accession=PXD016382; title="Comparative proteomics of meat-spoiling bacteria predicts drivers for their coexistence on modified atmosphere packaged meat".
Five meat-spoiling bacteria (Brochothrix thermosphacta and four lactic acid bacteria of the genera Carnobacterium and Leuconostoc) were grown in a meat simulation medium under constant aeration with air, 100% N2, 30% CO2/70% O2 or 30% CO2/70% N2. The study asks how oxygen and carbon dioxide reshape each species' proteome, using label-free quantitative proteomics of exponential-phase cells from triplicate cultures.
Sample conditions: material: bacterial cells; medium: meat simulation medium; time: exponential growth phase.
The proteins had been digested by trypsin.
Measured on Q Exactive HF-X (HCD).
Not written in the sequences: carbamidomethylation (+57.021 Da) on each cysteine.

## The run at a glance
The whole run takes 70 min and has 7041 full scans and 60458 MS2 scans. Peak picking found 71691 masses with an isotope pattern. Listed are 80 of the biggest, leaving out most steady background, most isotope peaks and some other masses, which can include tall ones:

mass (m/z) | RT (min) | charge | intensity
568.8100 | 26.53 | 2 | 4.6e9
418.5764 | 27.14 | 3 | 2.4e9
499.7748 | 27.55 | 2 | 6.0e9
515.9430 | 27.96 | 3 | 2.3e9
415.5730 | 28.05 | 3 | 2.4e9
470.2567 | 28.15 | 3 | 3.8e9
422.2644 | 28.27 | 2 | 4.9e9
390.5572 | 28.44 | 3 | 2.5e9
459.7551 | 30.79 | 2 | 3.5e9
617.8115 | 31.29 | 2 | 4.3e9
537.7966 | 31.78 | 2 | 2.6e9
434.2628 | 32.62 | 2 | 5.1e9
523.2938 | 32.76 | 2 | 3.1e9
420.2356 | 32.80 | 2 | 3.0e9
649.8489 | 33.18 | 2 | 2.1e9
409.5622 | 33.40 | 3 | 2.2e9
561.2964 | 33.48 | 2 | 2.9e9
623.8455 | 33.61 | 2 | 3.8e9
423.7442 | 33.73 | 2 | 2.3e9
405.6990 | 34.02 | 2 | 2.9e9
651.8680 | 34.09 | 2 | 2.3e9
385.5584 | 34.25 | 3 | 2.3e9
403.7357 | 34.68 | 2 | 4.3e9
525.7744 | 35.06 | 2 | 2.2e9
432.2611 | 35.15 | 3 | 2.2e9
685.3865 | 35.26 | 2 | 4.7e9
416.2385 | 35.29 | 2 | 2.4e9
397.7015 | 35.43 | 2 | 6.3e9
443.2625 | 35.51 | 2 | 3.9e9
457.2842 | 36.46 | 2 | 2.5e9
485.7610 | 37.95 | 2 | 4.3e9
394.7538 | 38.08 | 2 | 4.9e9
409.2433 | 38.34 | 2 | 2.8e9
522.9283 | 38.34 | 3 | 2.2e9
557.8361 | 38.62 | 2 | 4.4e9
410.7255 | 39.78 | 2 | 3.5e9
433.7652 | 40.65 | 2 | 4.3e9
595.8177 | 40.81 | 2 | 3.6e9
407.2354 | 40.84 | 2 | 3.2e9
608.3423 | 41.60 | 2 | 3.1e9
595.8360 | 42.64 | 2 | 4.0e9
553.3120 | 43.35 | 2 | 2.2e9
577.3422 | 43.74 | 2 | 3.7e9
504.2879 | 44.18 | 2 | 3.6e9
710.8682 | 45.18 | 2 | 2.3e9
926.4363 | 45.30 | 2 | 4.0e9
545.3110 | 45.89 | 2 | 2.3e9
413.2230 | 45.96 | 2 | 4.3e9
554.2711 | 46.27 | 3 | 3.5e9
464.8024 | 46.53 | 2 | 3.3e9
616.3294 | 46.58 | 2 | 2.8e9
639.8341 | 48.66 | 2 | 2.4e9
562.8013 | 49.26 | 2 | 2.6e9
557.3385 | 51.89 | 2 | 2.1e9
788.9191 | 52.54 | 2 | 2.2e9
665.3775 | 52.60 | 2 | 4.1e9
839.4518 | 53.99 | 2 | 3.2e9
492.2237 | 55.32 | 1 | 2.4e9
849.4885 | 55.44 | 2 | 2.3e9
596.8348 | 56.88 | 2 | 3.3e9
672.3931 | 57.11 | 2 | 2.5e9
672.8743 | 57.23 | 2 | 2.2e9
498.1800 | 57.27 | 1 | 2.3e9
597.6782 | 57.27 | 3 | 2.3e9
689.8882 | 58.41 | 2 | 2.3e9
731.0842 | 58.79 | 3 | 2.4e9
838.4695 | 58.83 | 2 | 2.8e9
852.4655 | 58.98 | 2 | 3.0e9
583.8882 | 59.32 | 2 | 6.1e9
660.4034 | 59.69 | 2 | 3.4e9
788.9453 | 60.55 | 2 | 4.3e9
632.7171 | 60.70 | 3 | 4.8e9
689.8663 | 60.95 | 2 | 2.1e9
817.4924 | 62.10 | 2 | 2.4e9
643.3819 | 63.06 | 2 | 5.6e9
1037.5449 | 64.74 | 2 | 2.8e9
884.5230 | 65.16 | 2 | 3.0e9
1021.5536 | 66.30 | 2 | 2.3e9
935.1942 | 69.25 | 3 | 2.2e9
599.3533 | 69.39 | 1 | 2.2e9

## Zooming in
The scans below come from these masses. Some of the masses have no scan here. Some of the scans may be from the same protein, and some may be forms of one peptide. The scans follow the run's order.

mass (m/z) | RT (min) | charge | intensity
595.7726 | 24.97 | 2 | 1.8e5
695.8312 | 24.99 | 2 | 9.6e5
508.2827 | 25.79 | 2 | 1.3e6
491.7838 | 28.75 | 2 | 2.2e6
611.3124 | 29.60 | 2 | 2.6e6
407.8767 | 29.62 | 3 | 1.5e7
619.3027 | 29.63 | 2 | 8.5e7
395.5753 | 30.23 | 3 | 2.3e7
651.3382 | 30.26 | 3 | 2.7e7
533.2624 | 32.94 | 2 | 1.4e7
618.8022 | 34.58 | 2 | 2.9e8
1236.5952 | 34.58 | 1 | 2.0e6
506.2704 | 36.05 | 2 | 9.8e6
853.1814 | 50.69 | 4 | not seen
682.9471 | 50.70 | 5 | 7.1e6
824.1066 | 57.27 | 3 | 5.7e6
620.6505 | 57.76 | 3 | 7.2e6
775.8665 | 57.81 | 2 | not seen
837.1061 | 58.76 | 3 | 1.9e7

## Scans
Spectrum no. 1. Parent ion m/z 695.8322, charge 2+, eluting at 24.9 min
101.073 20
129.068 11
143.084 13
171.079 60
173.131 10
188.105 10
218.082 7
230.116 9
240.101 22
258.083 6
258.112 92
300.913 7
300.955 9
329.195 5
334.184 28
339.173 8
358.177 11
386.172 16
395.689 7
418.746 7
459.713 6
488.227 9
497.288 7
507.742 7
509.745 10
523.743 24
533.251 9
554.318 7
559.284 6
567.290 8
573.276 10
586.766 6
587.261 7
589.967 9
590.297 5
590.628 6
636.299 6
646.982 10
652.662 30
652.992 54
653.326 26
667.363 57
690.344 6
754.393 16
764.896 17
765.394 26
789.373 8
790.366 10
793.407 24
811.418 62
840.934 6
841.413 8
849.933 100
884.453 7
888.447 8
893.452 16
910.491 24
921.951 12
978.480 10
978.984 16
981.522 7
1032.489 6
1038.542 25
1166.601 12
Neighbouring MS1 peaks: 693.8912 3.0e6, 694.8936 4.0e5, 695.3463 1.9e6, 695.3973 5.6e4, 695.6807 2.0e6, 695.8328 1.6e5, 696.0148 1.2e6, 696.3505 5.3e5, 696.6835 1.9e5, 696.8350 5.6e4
Annotated peaks: {"173.13": "a(2)", "586.77": "y(9)-H2O²⁺", "587.26": "y(9)-NH3²⁺", "690.34": "y(5)"}
Peptide candidates:
- SLQNEESYHQR (60%)
Protein: LysR family transcriptional regulator (BTBSAS_50121, A0A1D2LPE4), if the peptide is right

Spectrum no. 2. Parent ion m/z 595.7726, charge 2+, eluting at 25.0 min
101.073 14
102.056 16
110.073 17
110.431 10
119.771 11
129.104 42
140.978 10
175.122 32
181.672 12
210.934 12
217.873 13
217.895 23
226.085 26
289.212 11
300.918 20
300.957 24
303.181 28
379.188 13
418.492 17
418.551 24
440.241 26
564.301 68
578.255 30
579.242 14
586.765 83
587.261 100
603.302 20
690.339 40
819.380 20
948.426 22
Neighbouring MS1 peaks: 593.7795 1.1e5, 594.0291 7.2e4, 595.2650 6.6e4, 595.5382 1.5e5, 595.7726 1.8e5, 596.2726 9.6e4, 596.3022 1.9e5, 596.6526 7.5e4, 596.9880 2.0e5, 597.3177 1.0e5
Annotated peaks: {"101.07": "a(1)", "102.06": "E immonium", "110.07": "H immonium", "175.12": "y(1)", "226.09": "b(2)-NH3", "303.18": "y(2)", "440.24": "y(3)", "586.77": "p-H2O²⁺", "587.26": "p-NH3²⁺", "603.30": "y(4)", "690.34": "y(5)", "819.38": "y(6)", "948.43": "y(7)"}
Peptide candidates:
- QNEESYHQR (99%)
Protein: LysR family transcriptional regulator (BTBSAS_50121, A0A1D2LPE4)

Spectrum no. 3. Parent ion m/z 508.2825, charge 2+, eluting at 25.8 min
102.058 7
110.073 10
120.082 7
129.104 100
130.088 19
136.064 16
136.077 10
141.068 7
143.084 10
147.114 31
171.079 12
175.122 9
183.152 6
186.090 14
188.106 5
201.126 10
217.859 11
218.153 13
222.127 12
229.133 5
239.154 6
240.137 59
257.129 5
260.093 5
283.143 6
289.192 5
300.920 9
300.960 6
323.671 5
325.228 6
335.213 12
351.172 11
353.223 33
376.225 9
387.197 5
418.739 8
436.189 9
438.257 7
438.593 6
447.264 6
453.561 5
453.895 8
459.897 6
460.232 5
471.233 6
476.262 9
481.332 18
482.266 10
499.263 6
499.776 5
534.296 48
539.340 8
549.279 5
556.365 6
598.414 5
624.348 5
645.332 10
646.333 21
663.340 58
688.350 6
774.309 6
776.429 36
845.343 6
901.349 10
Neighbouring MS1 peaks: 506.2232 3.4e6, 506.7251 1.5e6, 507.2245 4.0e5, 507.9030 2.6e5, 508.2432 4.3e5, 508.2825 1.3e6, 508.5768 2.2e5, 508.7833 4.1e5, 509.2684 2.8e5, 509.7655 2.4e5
Annotated peaks: {"102.06": "E immonium", "129.10": "y(1)-H2O", "130.09": "y(1)-NH3", "143.08": "internal AA", "147.11": "y(1)", "201.13": "y(2)-NH3", "218.15": "y(2)", "222.13": "b(2)-H2O", "240.14": "b(2)", "289.19": "y(3)", "325.23": "a(3)", "335.21": "b(3)-H2O", "353.22": "b(3)", "376.23": "y(4)", "447.26": "y(5)", "482.27": "b(4)", "534.30": "y(6)", "645.33": "y(7)-H2O", "663.34": "y(7)", "776.43": "y(8)"}
Peptide candidates:
- (pyro)-QKIESASAAK (99%)
Protein: Protein GrpE (grpE, A0A1D2LDY7)

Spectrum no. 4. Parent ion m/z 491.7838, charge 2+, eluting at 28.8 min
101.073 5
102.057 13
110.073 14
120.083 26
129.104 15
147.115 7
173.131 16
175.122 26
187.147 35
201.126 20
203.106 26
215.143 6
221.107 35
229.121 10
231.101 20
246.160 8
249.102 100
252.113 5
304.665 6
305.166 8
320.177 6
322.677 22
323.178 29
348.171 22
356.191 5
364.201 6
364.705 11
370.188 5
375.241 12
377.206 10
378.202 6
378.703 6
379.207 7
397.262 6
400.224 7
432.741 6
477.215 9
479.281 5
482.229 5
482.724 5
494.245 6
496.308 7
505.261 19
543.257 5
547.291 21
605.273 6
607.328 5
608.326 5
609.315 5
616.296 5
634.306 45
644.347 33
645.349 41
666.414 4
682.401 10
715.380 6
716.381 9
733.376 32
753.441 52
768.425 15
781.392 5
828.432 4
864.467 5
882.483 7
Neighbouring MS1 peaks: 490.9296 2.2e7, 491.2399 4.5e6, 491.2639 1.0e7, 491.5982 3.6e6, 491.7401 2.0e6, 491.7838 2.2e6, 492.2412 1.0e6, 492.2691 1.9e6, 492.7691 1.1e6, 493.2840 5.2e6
Annotated peaks: {"110.07": "H immonium", "120.08": "F immonium", "147.12": "y(1)", "187.15": "a(2)", "215.14": "b(2)", "397.26": "y(3)", "432.74": "y(7)-NH3²⁺", "768.43": "y(6)", "864.47": "y(7)-NH3"}
Peptide candidates:
- TIFSHHLK (80%)
Protein: LysR family transcriptional regulator (BTBSAS_50121, A0A1D2LPE4), if the peptide is right

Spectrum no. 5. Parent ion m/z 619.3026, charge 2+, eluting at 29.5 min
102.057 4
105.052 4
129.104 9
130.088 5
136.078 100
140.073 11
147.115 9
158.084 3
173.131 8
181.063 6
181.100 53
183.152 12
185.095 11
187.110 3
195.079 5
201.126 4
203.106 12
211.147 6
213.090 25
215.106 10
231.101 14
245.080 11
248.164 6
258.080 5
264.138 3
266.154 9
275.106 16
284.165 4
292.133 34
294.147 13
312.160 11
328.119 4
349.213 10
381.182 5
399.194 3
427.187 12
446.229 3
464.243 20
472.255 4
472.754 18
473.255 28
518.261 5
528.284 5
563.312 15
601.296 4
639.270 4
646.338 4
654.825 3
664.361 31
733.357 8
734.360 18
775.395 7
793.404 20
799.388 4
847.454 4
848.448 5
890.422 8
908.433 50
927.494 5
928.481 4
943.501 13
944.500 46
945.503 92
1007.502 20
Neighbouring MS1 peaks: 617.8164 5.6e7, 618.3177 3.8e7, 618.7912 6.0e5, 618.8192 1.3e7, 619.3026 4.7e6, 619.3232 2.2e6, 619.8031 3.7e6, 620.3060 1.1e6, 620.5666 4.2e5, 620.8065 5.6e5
Annotated peaks: {"102.06": "a(1)", "129.10": "y(1)-H2O", "130.09": "y(1)-NH3", "147.12": "y(1)", "203.11": "a(2)", "213.09": "b(2)-H2O", "231.10": "b(2)", "248.16": "y(2)", "312.16": "b(3)-H2O", "349.21": "y(3)", "427.19": "b(4)-H2O", "446.23": "y(4)-H2O", "464.24": "y(4)", "563.31": "y(5)", "664.36": "y(6)", "775.40": "y(7)-H2O", "793.40": "y(7)", "890.42": "y(8)-H2O", "908.43": "y(8)", "1007.50": "y(9)"}
Peptide candidates:
- ETVDETVDTTK (99%)
Protein: Protein GrpE (grpE, A0A1D2LDY7)

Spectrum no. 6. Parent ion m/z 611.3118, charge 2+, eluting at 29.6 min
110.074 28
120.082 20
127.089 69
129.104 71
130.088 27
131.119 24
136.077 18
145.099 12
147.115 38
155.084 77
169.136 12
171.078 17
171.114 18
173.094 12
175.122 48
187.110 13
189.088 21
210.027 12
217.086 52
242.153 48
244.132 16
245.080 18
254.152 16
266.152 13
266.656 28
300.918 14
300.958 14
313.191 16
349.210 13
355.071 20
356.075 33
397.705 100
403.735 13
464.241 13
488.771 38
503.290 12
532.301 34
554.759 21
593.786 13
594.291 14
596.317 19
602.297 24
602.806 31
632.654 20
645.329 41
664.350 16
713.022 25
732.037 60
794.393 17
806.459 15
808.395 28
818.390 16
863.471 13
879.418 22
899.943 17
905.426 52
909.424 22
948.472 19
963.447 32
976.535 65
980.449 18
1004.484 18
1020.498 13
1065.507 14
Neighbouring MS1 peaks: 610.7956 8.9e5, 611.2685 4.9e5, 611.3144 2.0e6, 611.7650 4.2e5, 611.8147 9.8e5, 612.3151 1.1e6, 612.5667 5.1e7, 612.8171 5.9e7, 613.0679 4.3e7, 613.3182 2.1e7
Annotated peaks: {"120.08": "F immonium", "175.12": "y(1)", "242.15": "b(2)", "313.19": "b(3)", "397.71": "y(6)²⁺", "532.30": "y(4)", "554.76": "y(9)²⁺", "602.30": "p-H2O²⁺", "602.81": "p-NH3²⁺", "794.39": "y(6)", "909.42": "y(7)", "963.45": "y(8)-NH3", "980.45": "y(8)"}
Peptide candidates:
- LQADFDNSRR (99%)
Protein: Protein GrpE (grpE, A0A1D2LDY7)

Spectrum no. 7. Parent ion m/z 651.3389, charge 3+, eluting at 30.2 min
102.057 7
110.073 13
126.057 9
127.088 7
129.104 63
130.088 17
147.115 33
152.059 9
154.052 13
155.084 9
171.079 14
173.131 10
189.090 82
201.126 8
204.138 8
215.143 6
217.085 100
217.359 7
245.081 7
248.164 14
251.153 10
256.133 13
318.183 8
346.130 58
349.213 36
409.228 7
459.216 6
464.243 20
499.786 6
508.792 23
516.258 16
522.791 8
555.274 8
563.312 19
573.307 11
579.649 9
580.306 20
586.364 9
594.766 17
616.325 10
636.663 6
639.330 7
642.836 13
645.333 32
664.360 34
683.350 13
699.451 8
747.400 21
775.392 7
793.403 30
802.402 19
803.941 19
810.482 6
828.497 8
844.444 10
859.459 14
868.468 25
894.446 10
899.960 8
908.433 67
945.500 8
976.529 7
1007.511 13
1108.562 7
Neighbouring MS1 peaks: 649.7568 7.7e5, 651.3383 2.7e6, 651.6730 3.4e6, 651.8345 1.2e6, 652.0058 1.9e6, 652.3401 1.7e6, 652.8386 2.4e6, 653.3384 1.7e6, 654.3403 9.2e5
Against scan 5, the neutral mass is about 714.40 Da heavier. Recurring here: scan 5's y(2), y(3), y(4), y(5), y(6), y(7), y(8) and y(9). Moved by the same mass: that scan's b(2) to 945.50 (b(8) here).
Annotated peaks: {"102.06": "E immonium", "129.10": "y(1)-H2O", "130.09": "y(1)-NH3", "147.12": "y(1)", "173.13": "internal TV-CO", "189.09": "a(2)", "201.13": "internal TV", "217.09": "b(2)", "245.08": "internal DE", "248.16": "y(2)", "346.13": "b(3)", "349.21": "y(3)", "459.22": "b(4)", "464.24": "y(4)", "522.79": "b(9)²⁺", "563.31": "y(5)", "580.31": "b(10)²⁺", "645.33": "p-H2O³⁺", "664.36": "y(6)", "683.35": "y(12)²⁺", "747.40": "y(13)²⁺", "775.39": "y(7)-H2O", "793.40": "y(7)", "802.40": "b(14)²⁺", "803.94": "y(14)²⁺", "844.44": "b(7)", "859.46": "y(15)-H2O²⁺", "868.47": "y(15)²⁺", "894.45": "b(16)-H2O²⁺", "908.43": "y(8)", "945.50": "b(8)", "1007.51": "y(9)", "1108.56": "y(10)"}
Peptide candidates:
- SEEIKKETVDETVDTTK (99%)
Protein: Protein GrpE (grpE, A0A1D2LDY7)

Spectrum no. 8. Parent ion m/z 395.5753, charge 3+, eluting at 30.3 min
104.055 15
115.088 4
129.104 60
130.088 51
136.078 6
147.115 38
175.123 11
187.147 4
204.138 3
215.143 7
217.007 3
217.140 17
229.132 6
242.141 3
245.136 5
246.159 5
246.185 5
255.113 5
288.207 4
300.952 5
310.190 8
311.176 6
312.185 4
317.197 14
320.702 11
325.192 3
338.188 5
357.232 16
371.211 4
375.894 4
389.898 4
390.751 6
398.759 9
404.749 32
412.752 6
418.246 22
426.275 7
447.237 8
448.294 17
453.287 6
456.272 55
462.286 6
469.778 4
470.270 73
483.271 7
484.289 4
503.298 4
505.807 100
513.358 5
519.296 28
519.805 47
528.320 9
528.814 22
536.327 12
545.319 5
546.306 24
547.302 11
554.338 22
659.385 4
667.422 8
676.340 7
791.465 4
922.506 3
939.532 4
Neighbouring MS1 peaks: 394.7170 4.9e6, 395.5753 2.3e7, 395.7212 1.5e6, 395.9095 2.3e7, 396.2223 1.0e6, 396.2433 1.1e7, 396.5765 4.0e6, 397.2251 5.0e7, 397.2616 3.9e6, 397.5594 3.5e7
Annotated peaks: {"104.06": "M immonium", "129.10": "y(1)-H2O", "130.09": "y(1)-NH3", "147.12": "y(1)", "246.19": "y(2)", "255.11": "b(2)-NH3", "320.70": "b(5)²⁺", "357.23": "y(9)³⁺", "371.21": "b(3)", "389.90": "p-NH3³⁺", "404.75": "b(7)²⁺", "470.27": "b(8)²⁺", "484.29": "b(4)", "519.81": "b(9)²⁺", "545.32": "y(5)", "791.47": "b(7)-NH3", "922.51": "b(8)-NH3", "939.53": "b(8)"}
Peptide candidates:
- DRVIRPAMVK (99%)
Protein: Protein GrpE (grpE, A0A1D2LDY7)
Likely co-fragmented peptide: KPGAVTITTAAR (3+), giving y(1) 175.12, y(2) 246.16, y(3) 317.20, y(4) 418.25, b(5) 453.29, y(5) 519.30, b(6) 554.34, b(7) 667.42

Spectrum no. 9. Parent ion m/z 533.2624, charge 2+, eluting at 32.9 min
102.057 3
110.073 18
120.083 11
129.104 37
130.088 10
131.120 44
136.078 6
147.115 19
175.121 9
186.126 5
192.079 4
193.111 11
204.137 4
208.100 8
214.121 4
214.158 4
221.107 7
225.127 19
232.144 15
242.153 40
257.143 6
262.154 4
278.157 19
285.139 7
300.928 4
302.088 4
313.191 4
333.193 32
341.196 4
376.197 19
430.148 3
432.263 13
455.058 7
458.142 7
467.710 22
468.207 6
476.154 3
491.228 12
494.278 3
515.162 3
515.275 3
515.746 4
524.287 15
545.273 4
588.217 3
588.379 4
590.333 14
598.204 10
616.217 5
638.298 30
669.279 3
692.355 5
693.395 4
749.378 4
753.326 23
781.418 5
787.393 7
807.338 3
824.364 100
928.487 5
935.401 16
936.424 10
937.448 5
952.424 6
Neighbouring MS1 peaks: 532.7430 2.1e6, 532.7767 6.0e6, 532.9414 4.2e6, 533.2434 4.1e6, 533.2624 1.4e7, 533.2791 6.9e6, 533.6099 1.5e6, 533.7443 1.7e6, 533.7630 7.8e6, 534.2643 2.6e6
Relative to scan 6, this peptide measures about 156.10 Da lighter. The peaks in common include that scan's b(2), b(3) and y(1). Moved by the same mass: scan 6's y(4) to 376.20 (y(3) here), y(6) to 638.30 (y(5) here), y(7) to 753.33 (y(6) here), y(8) to 824.36 (y(7) here).
Annotated peaks: {"120.08": "F immonium", "175.12": "y(1)", "214.16": "a(2)", "225.13": "b(2)-NH3", "242.15": "b(2)", "262.15": "y(2)", "313.19": "b(3)", "376.20": "y(3)", "467.71": "y(8)-H2O²⁺", "468.21": "y(8)-NH3²⁺", "491.23": "y(4)", "638.30": "y(5)", "753.33": "y(6)", "807.34": "y(7)-NH3", "824.36": "y(7)", "935.40": "y(8)-NH3", "952.42": "y(8)"}
Peptide candidates:
- LQADFDNSR (99%)
Protein: Protein GrpE (grpE, A0A1D2LDY7)

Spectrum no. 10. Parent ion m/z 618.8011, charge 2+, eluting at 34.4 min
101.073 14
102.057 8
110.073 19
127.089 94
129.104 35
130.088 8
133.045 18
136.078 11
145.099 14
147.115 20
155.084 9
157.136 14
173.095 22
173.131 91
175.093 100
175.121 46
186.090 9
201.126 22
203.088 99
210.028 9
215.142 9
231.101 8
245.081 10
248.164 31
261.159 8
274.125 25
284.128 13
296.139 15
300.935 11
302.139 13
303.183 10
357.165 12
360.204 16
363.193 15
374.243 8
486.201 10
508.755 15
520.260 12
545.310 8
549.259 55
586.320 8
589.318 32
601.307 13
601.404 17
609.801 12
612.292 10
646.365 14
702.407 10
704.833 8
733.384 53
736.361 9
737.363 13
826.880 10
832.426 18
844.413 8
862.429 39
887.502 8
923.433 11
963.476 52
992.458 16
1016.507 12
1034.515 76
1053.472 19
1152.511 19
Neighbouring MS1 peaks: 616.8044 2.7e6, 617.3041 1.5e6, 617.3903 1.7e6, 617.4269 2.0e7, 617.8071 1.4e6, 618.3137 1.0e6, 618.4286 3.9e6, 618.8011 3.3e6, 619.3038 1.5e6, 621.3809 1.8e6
Annotated peaks: {"102.06": "E immonium", "129.10": "y(1)-H2O", "130.09": "y(1)-NH3", "145.10": "internal AT-CO", "147.12": "y(1)", "155.08": "internal AT-H2O", "173.10": "internal AT", "175.09": "a(2)", "203.09": "b(2)", "231.10": "internal TE", "245.08": "internal ED", "248.16": "y(2)", "274.13": "b(3)", "302.14": "y(6)-NH3²⁺", "357.17": "b(4)-H2O", "363.19": "y(3)", "508.76": "y(10)-H2O²⁺", "549.26": "y(5)", "609.80": "p-H2O²⁺", "733.38": "y(7)", "844.41": "y(8)-H2O", "862.43": "y(8)", "963.48": "y(9)", "1016.51": "y(10)-H2O", "1034.52": "y(10)"}
Peptide candidates:
- AMATELAGEDTK (99%)
Protein: Protein GrpE (grpE, A0A1D2LDY7)

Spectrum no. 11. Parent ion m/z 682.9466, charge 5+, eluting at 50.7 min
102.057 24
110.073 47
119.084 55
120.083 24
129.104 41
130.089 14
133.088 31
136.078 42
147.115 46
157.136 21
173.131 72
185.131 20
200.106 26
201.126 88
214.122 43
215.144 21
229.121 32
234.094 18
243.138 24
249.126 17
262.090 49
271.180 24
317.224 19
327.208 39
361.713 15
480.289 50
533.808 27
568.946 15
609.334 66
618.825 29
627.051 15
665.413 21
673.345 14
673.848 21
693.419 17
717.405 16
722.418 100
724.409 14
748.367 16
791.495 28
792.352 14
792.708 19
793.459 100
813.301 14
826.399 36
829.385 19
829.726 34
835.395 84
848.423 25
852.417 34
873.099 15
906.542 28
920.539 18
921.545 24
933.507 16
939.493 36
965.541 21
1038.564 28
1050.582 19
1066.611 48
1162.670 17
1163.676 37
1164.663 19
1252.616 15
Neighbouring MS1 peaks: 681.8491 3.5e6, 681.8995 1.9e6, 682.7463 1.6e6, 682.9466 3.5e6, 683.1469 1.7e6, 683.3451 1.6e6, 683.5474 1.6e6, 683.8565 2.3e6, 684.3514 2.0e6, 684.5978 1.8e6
Annotated peaks: {"102.06": "E immonium", "110.07": "H immonium", "129.10": "y(1)-H2O", "130.09": "y(1)-NH3", "136.08": "Y immonium", "147.12": "y(1)", "234.09": "a(2)", "262.09": "b(2)", "317.22": "y(3)", "361.71": "y(6)²⁺", "480.29": "y(4)", "609.33": "y(5)", "722.42": "y(6)", "793.46": "y(7)", "835.40": "b(23)³⁺", "906.54": "y(8)"}
Peptide candidates:
- TCNMLLHNEGAGHTALLHTSSEELALEYGLK at M+1 (80%)
- TCN(deam)MLLHNEGAGHTALLHTSSEELALEYGLK (5%)
- TCNMLLHN(deam)EGAGHTALLHTSSEELALEYGLK (5%)
A deamidated peptide is hard to tell from a heavier isotope of the unmodified one.
Protein: Acetaldehyde dehydrogenase (BTBSAS_20015, A0A1D2LUF8)

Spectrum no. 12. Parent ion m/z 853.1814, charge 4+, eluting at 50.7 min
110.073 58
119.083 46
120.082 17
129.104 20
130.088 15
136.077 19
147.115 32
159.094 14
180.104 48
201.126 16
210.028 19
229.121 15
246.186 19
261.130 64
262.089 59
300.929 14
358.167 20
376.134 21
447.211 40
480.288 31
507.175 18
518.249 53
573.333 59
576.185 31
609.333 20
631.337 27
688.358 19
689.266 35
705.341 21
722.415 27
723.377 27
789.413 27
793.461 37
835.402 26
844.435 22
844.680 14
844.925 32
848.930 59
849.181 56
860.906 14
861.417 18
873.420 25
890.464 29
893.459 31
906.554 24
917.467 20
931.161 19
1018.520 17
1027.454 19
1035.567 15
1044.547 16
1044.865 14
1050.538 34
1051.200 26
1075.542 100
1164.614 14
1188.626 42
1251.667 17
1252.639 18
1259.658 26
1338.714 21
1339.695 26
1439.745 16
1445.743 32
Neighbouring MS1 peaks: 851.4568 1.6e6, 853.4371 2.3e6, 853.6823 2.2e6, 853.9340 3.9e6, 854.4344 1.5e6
Annotated peaks: {"110.07": "H immonium", "129.10": "y(1)-H2O", "130.09": "y(1)-NH3", "136.08": "Y immonium", "147.12": "y(1)", "262.09": "b(2)", "376.13": "b(3)", "480.29": "y(4)", "507.18": "b(4)", "609.33": "y(5)", "722.42": "y(6)", "793.46": "y(7)", "835.40": "b(23)³⁺", "848.93": "p-NH3⁴⁺", "849.18": "p-NH3⁴⁺ 13C", "860.91": "b(16)²⁺", "906.55": "y(8)", "917.47": "b(17)²⁺", "1035.57": "y(9)", "1164.61": "y(10)", "1251.67": "y(11)", "1338.71": "y(12)", "1439.75": "y(13)"}
Peptide candidates:
- TCNMLLHNEGAGHTALLHTSSEELALEYGLK (90%)
Protein: Acetaldehyde dehydrogenase (BTBSAS_20015, A0A1D2LUF8)

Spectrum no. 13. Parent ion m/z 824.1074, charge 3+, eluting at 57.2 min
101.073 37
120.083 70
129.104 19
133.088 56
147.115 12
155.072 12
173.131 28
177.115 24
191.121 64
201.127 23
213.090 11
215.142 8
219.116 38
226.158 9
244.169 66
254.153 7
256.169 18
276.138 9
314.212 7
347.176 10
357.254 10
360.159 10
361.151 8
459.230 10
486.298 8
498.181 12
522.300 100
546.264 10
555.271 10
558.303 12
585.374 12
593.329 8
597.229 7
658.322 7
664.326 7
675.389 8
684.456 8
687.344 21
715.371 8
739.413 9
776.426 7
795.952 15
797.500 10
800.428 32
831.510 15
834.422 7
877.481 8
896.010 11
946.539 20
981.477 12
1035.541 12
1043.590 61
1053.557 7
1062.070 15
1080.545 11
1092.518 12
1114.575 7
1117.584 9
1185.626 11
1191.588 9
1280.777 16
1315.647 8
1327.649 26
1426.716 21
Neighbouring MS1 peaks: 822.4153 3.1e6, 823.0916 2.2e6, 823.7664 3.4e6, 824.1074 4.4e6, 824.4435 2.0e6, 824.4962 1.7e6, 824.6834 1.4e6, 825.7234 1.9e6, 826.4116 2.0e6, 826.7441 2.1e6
Annotated peaks: no ion series assigned
Peptide candidates: no reliable match

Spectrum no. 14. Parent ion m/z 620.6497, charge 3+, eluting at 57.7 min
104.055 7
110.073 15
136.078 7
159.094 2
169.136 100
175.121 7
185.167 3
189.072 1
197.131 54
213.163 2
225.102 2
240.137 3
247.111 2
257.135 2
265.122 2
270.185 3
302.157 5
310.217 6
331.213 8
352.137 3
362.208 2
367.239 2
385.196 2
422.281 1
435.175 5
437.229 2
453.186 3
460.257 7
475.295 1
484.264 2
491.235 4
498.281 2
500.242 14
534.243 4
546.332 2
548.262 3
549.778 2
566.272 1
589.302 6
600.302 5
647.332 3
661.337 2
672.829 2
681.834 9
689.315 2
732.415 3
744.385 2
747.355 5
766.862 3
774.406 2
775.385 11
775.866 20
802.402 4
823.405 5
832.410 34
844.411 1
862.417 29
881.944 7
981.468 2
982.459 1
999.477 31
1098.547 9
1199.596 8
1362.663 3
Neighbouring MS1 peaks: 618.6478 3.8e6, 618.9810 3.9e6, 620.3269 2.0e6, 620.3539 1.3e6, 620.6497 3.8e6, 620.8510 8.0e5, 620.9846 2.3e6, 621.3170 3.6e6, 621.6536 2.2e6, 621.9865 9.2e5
Annotated peaks: {"104.06": "M immonium", "110.07": "H immonium", "136.08": "Y immonium", "159.09": "W immonium", "169.14": "a(2)", "175.12": "y(1)", "185.17": "internal VL-CO", "189.07": "internal GM", "197.13": "b(2)", "213.16": "internal VL", "225.10": "internal HS", "247.11": "internal YT-H2O", "265.12": "internal YT", "270.19": "internal VLG", "302.16": "internal LGM", "310.22": "b(3)", "331.21": "y(3)", "352.14": "internal GMY", "367.24": "b(4)", "453.19": "internal GMYT", "460.26": "y(4)", "491.24": "y(8)-H2O²⁺", "498.28": "b(5)", "500.24": "y(8)²⁺", "549.78": "y(9)²⁺", "589.30": "y(5)", "600.30": "y(10)²⁺", "672.83": "y(11)-H2O²⁺", "681.83": "y(11)²⁺", "744.39": "b(7)-H2O", "747.36": "y(12)²⁺", "766.86": "y(13)-H2O²⁺", "775.39": "y(6)", "775.87": "y(13)²⁺", "823.41": "y(14)-H2O²⁺", "832.41": "y(14)²⁺", "844.41": "y(7)-H2O", "862.42": "y(7)", "881.94": "y(15)²⁺", "981.47": "y(8)-H2O", "982.46": "y(8)-NH3", "999.48": "y(8)", "1098.55": "y(9)", "1199.60": "y(10)", "1362.66": "y(11)"}
Peptide candidates:
- PVLGMYTVHSWEEGVR (99%)
Protein: Acetaldehyde dehydrogenase (BTBSAS_20015, A0A1D2LUF8)

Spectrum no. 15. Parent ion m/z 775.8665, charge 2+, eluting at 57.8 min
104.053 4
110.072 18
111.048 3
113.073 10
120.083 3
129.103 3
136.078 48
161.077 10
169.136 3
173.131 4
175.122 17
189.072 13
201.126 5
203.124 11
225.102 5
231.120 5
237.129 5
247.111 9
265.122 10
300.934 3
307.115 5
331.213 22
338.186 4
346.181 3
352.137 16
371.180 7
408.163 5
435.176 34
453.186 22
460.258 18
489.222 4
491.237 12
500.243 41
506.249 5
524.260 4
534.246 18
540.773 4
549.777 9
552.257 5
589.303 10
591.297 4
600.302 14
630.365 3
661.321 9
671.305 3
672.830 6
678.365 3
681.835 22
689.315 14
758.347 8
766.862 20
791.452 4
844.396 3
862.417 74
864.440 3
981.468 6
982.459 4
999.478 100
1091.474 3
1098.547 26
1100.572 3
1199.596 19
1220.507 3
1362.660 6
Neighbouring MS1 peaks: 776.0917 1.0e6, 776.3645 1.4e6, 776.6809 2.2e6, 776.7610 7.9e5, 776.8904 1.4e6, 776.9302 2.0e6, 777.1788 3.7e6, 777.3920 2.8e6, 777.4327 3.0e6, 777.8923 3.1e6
Against scan 14, this peptide measures about 309.21 Da lighter. Recurring here: that scan's y(8), y(8)²⁺, y(9), y(9)²⁺, y(10), y(10)²⁺, y(11) and y(11)²⁺. Moved by the same mass: scan 14's b(5) to 189.07 (b(2) here).
Annotated peaks: {"104.05": "M immonium", "110.07": "H immonium", "136.08": "Y immonium", "161.08": "a(2)", "173.13": "internal TV-CO", "175.12": "y(1)", "189.07": "b(2)", "201.13": "internal TV", "225.10": "internal HS", "237.13": "internal YT-CO", "247.11": "internal YT-H2O", "265.12": "internal YT", "331.21": "y(3)", "338.19": "internal TVH", "352.14": "b(3)", "435.18": "b(4)-H2O", "453.19": "b(4)", "460.26": "y(4)", "491.24": "y(8)-H2O²⁺", "500.24": "y(8)²⁺", "524.26": "a(5)", "534.25": "b(5)-H2O", "540.77": "y(9)-H2O²⁺", "549.78": "y(9)²⁺", "552.26": "b(5)", "589.30": "y(5)", "591.30": "y(10)-H2O²⁺", "600.30": "y(10)²⁺", "661.32": "a(6)", "671.31": "b(6)-H2O", "672.83": "y(11)-H2O²⁺", "681.84": "y(11)²⁺", "689.32": "b(6)", "766.86": "p-H2O²⁺", "862.42": "y(7)", "981.47": "y(8)-H2O", "982.46": "y(8)-NH3", "999.48": "y(8)", "1091.47": "b(9)", "1098.55": "y(9)", "1199.60": "y(10)", "1362.66": "y(11)"}
Peptide candidates:
- GMYTVHSWEEGVR (99%)
Protein: Acetaldehyde dehydrogenase (BTBSAS_20015, A0A1D2LUF8)

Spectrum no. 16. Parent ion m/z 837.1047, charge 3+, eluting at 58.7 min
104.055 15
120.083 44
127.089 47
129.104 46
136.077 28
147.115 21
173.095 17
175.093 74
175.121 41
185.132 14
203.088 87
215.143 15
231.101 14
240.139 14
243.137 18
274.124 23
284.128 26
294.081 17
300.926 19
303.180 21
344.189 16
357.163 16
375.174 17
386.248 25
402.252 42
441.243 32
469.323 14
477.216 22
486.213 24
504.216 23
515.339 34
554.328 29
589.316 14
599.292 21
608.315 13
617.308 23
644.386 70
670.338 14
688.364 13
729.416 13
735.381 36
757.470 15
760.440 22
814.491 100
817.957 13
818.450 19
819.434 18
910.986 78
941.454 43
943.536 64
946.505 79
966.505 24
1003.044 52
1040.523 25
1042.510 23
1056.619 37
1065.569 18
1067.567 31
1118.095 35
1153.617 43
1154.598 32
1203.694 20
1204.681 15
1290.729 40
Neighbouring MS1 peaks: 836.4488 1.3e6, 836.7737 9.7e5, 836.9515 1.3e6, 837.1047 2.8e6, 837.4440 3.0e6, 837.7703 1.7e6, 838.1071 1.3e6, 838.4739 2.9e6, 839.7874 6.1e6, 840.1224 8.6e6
Annotated peaks: {"104.06": "M immonium", "120.08": "F immonium", "173.10": "internal AT", "175.09": "a(2)", "175.12": "y(1)", "185.13": "internal LA", "203.09": "b(2)", "215.14": "internal EL-CO", "231.10": "internal TE", "243.14": "internal EL", "274.12": "b(3)", "303.18": "y(2)", "344.19": "internal TEL", "357.16": "b(4)-H2O", "375.17": "b(4)", "402.25": "y(3)", "486.21": "b(5)-H2O", "504.22": "b(5)", "515.34": "y(4)", "599.29": "b(6)-H2O", "617.31": "b(6)", "644.39": "y(5)", "670.34": "b(7)-H2O", "757.47": "y(6)", "760.44": "y(13)²⁺", "814.49": "y(7)", "817.96": "y(14)²⁺", "910.99": "y(16)²⁺", "943.54": "y(8)", "946.51": "y(17)²⁺", "1003.04": "y(18)²⁺", "1056.62": "y(9)", "1067.57": "y(19)²⁺", "1118.10": "y(20)²⁺", "1153.62": "y(21)²⁺", "1203.69": "y(10)", "1290.73": "y(11)"}
Peptide candidates:
- AMATELAGEDTKSFLEGIEIVQR at M+1 (99%)
Protein: Protein GrpE (grpE, A0A1D2LDY7)

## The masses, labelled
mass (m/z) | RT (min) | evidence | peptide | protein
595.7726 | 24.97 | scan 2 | QNEESYHQR | LysR family transcriptional regulator (A0A1D2LPE4)
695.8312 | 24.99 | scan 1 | SLQNEESYHQR (uncertain) | LysR family transcriptional regulator (A0A1D2LPE4), if the peptide is right
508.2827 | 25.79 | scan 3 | (pyro)-QKIESASAAK | grpE
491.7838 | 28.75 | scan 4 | TIFSHHLK (uncertain) | LysR family transcriptional regulator (A0A1D2LPE4), if the peptide is right
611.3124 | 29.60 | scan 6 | LQADFDNSRR | grpE
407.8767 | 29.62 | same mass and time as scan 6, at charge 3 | LQADFDNSRR | grpE
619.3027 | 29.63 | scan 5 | ETVDETVDTTK | grpE
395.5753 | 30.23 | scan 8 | DRVIRPAMVK | grpE
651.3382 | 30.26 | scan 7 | SEEIKKETVDETVDTTK | grpE
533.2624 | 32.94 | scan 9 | LQADFDNSR | grpE
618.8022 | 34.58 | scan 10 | AMATELAGEDTK | grpE
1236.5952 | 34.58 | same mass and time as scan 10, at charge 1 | AMATELAGEDTK | grpE
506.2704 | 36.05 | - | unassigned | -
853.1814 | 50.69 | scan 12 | TCNMLLHNEGAGHTALLHTSSEELALEYGLK | Acetaldehyde dehydrogenase (A0A1D2LUF8)
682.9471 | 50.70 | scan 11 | TCNMLLHNEGAGHTALLHTSSEELALEYGLK at M+1 (uncertain) | Acetaldehyde dehydrogenase (A0A1D2LUF8)
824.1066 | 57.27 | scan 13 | unassigned | -
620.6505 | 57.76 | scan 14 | PVLGMYTVHSWEEGVR | Acetaldehyde dehydrogenase (A0A1D2LUF8)
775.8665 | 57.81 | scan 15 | GMYTVHSWEEGVR | Acetaldehyde dehydrogenase (A0A1D2LUF8)
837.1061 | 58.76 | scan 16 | AMATELAGEDTKSFLEGIEIVQR at M+1 | grpE

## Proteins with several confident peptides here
- Scans 3, 5, 6, 7, 8, 9, 10 and 16: 8 peptides of Protein GrpE (grpE, A0A1D2LDY7). These scans cover residues 2-18, 61-70, 72-81, 101-123 and 177-186 of its 189 residues.
- Scans 11, 12, 14 and 15: 3 peptides of Acetaldehyde dehydrogenase (BTBSAS_20015, A0A1D2LUF8). These scans cover residues 342-388 of its 446 residues.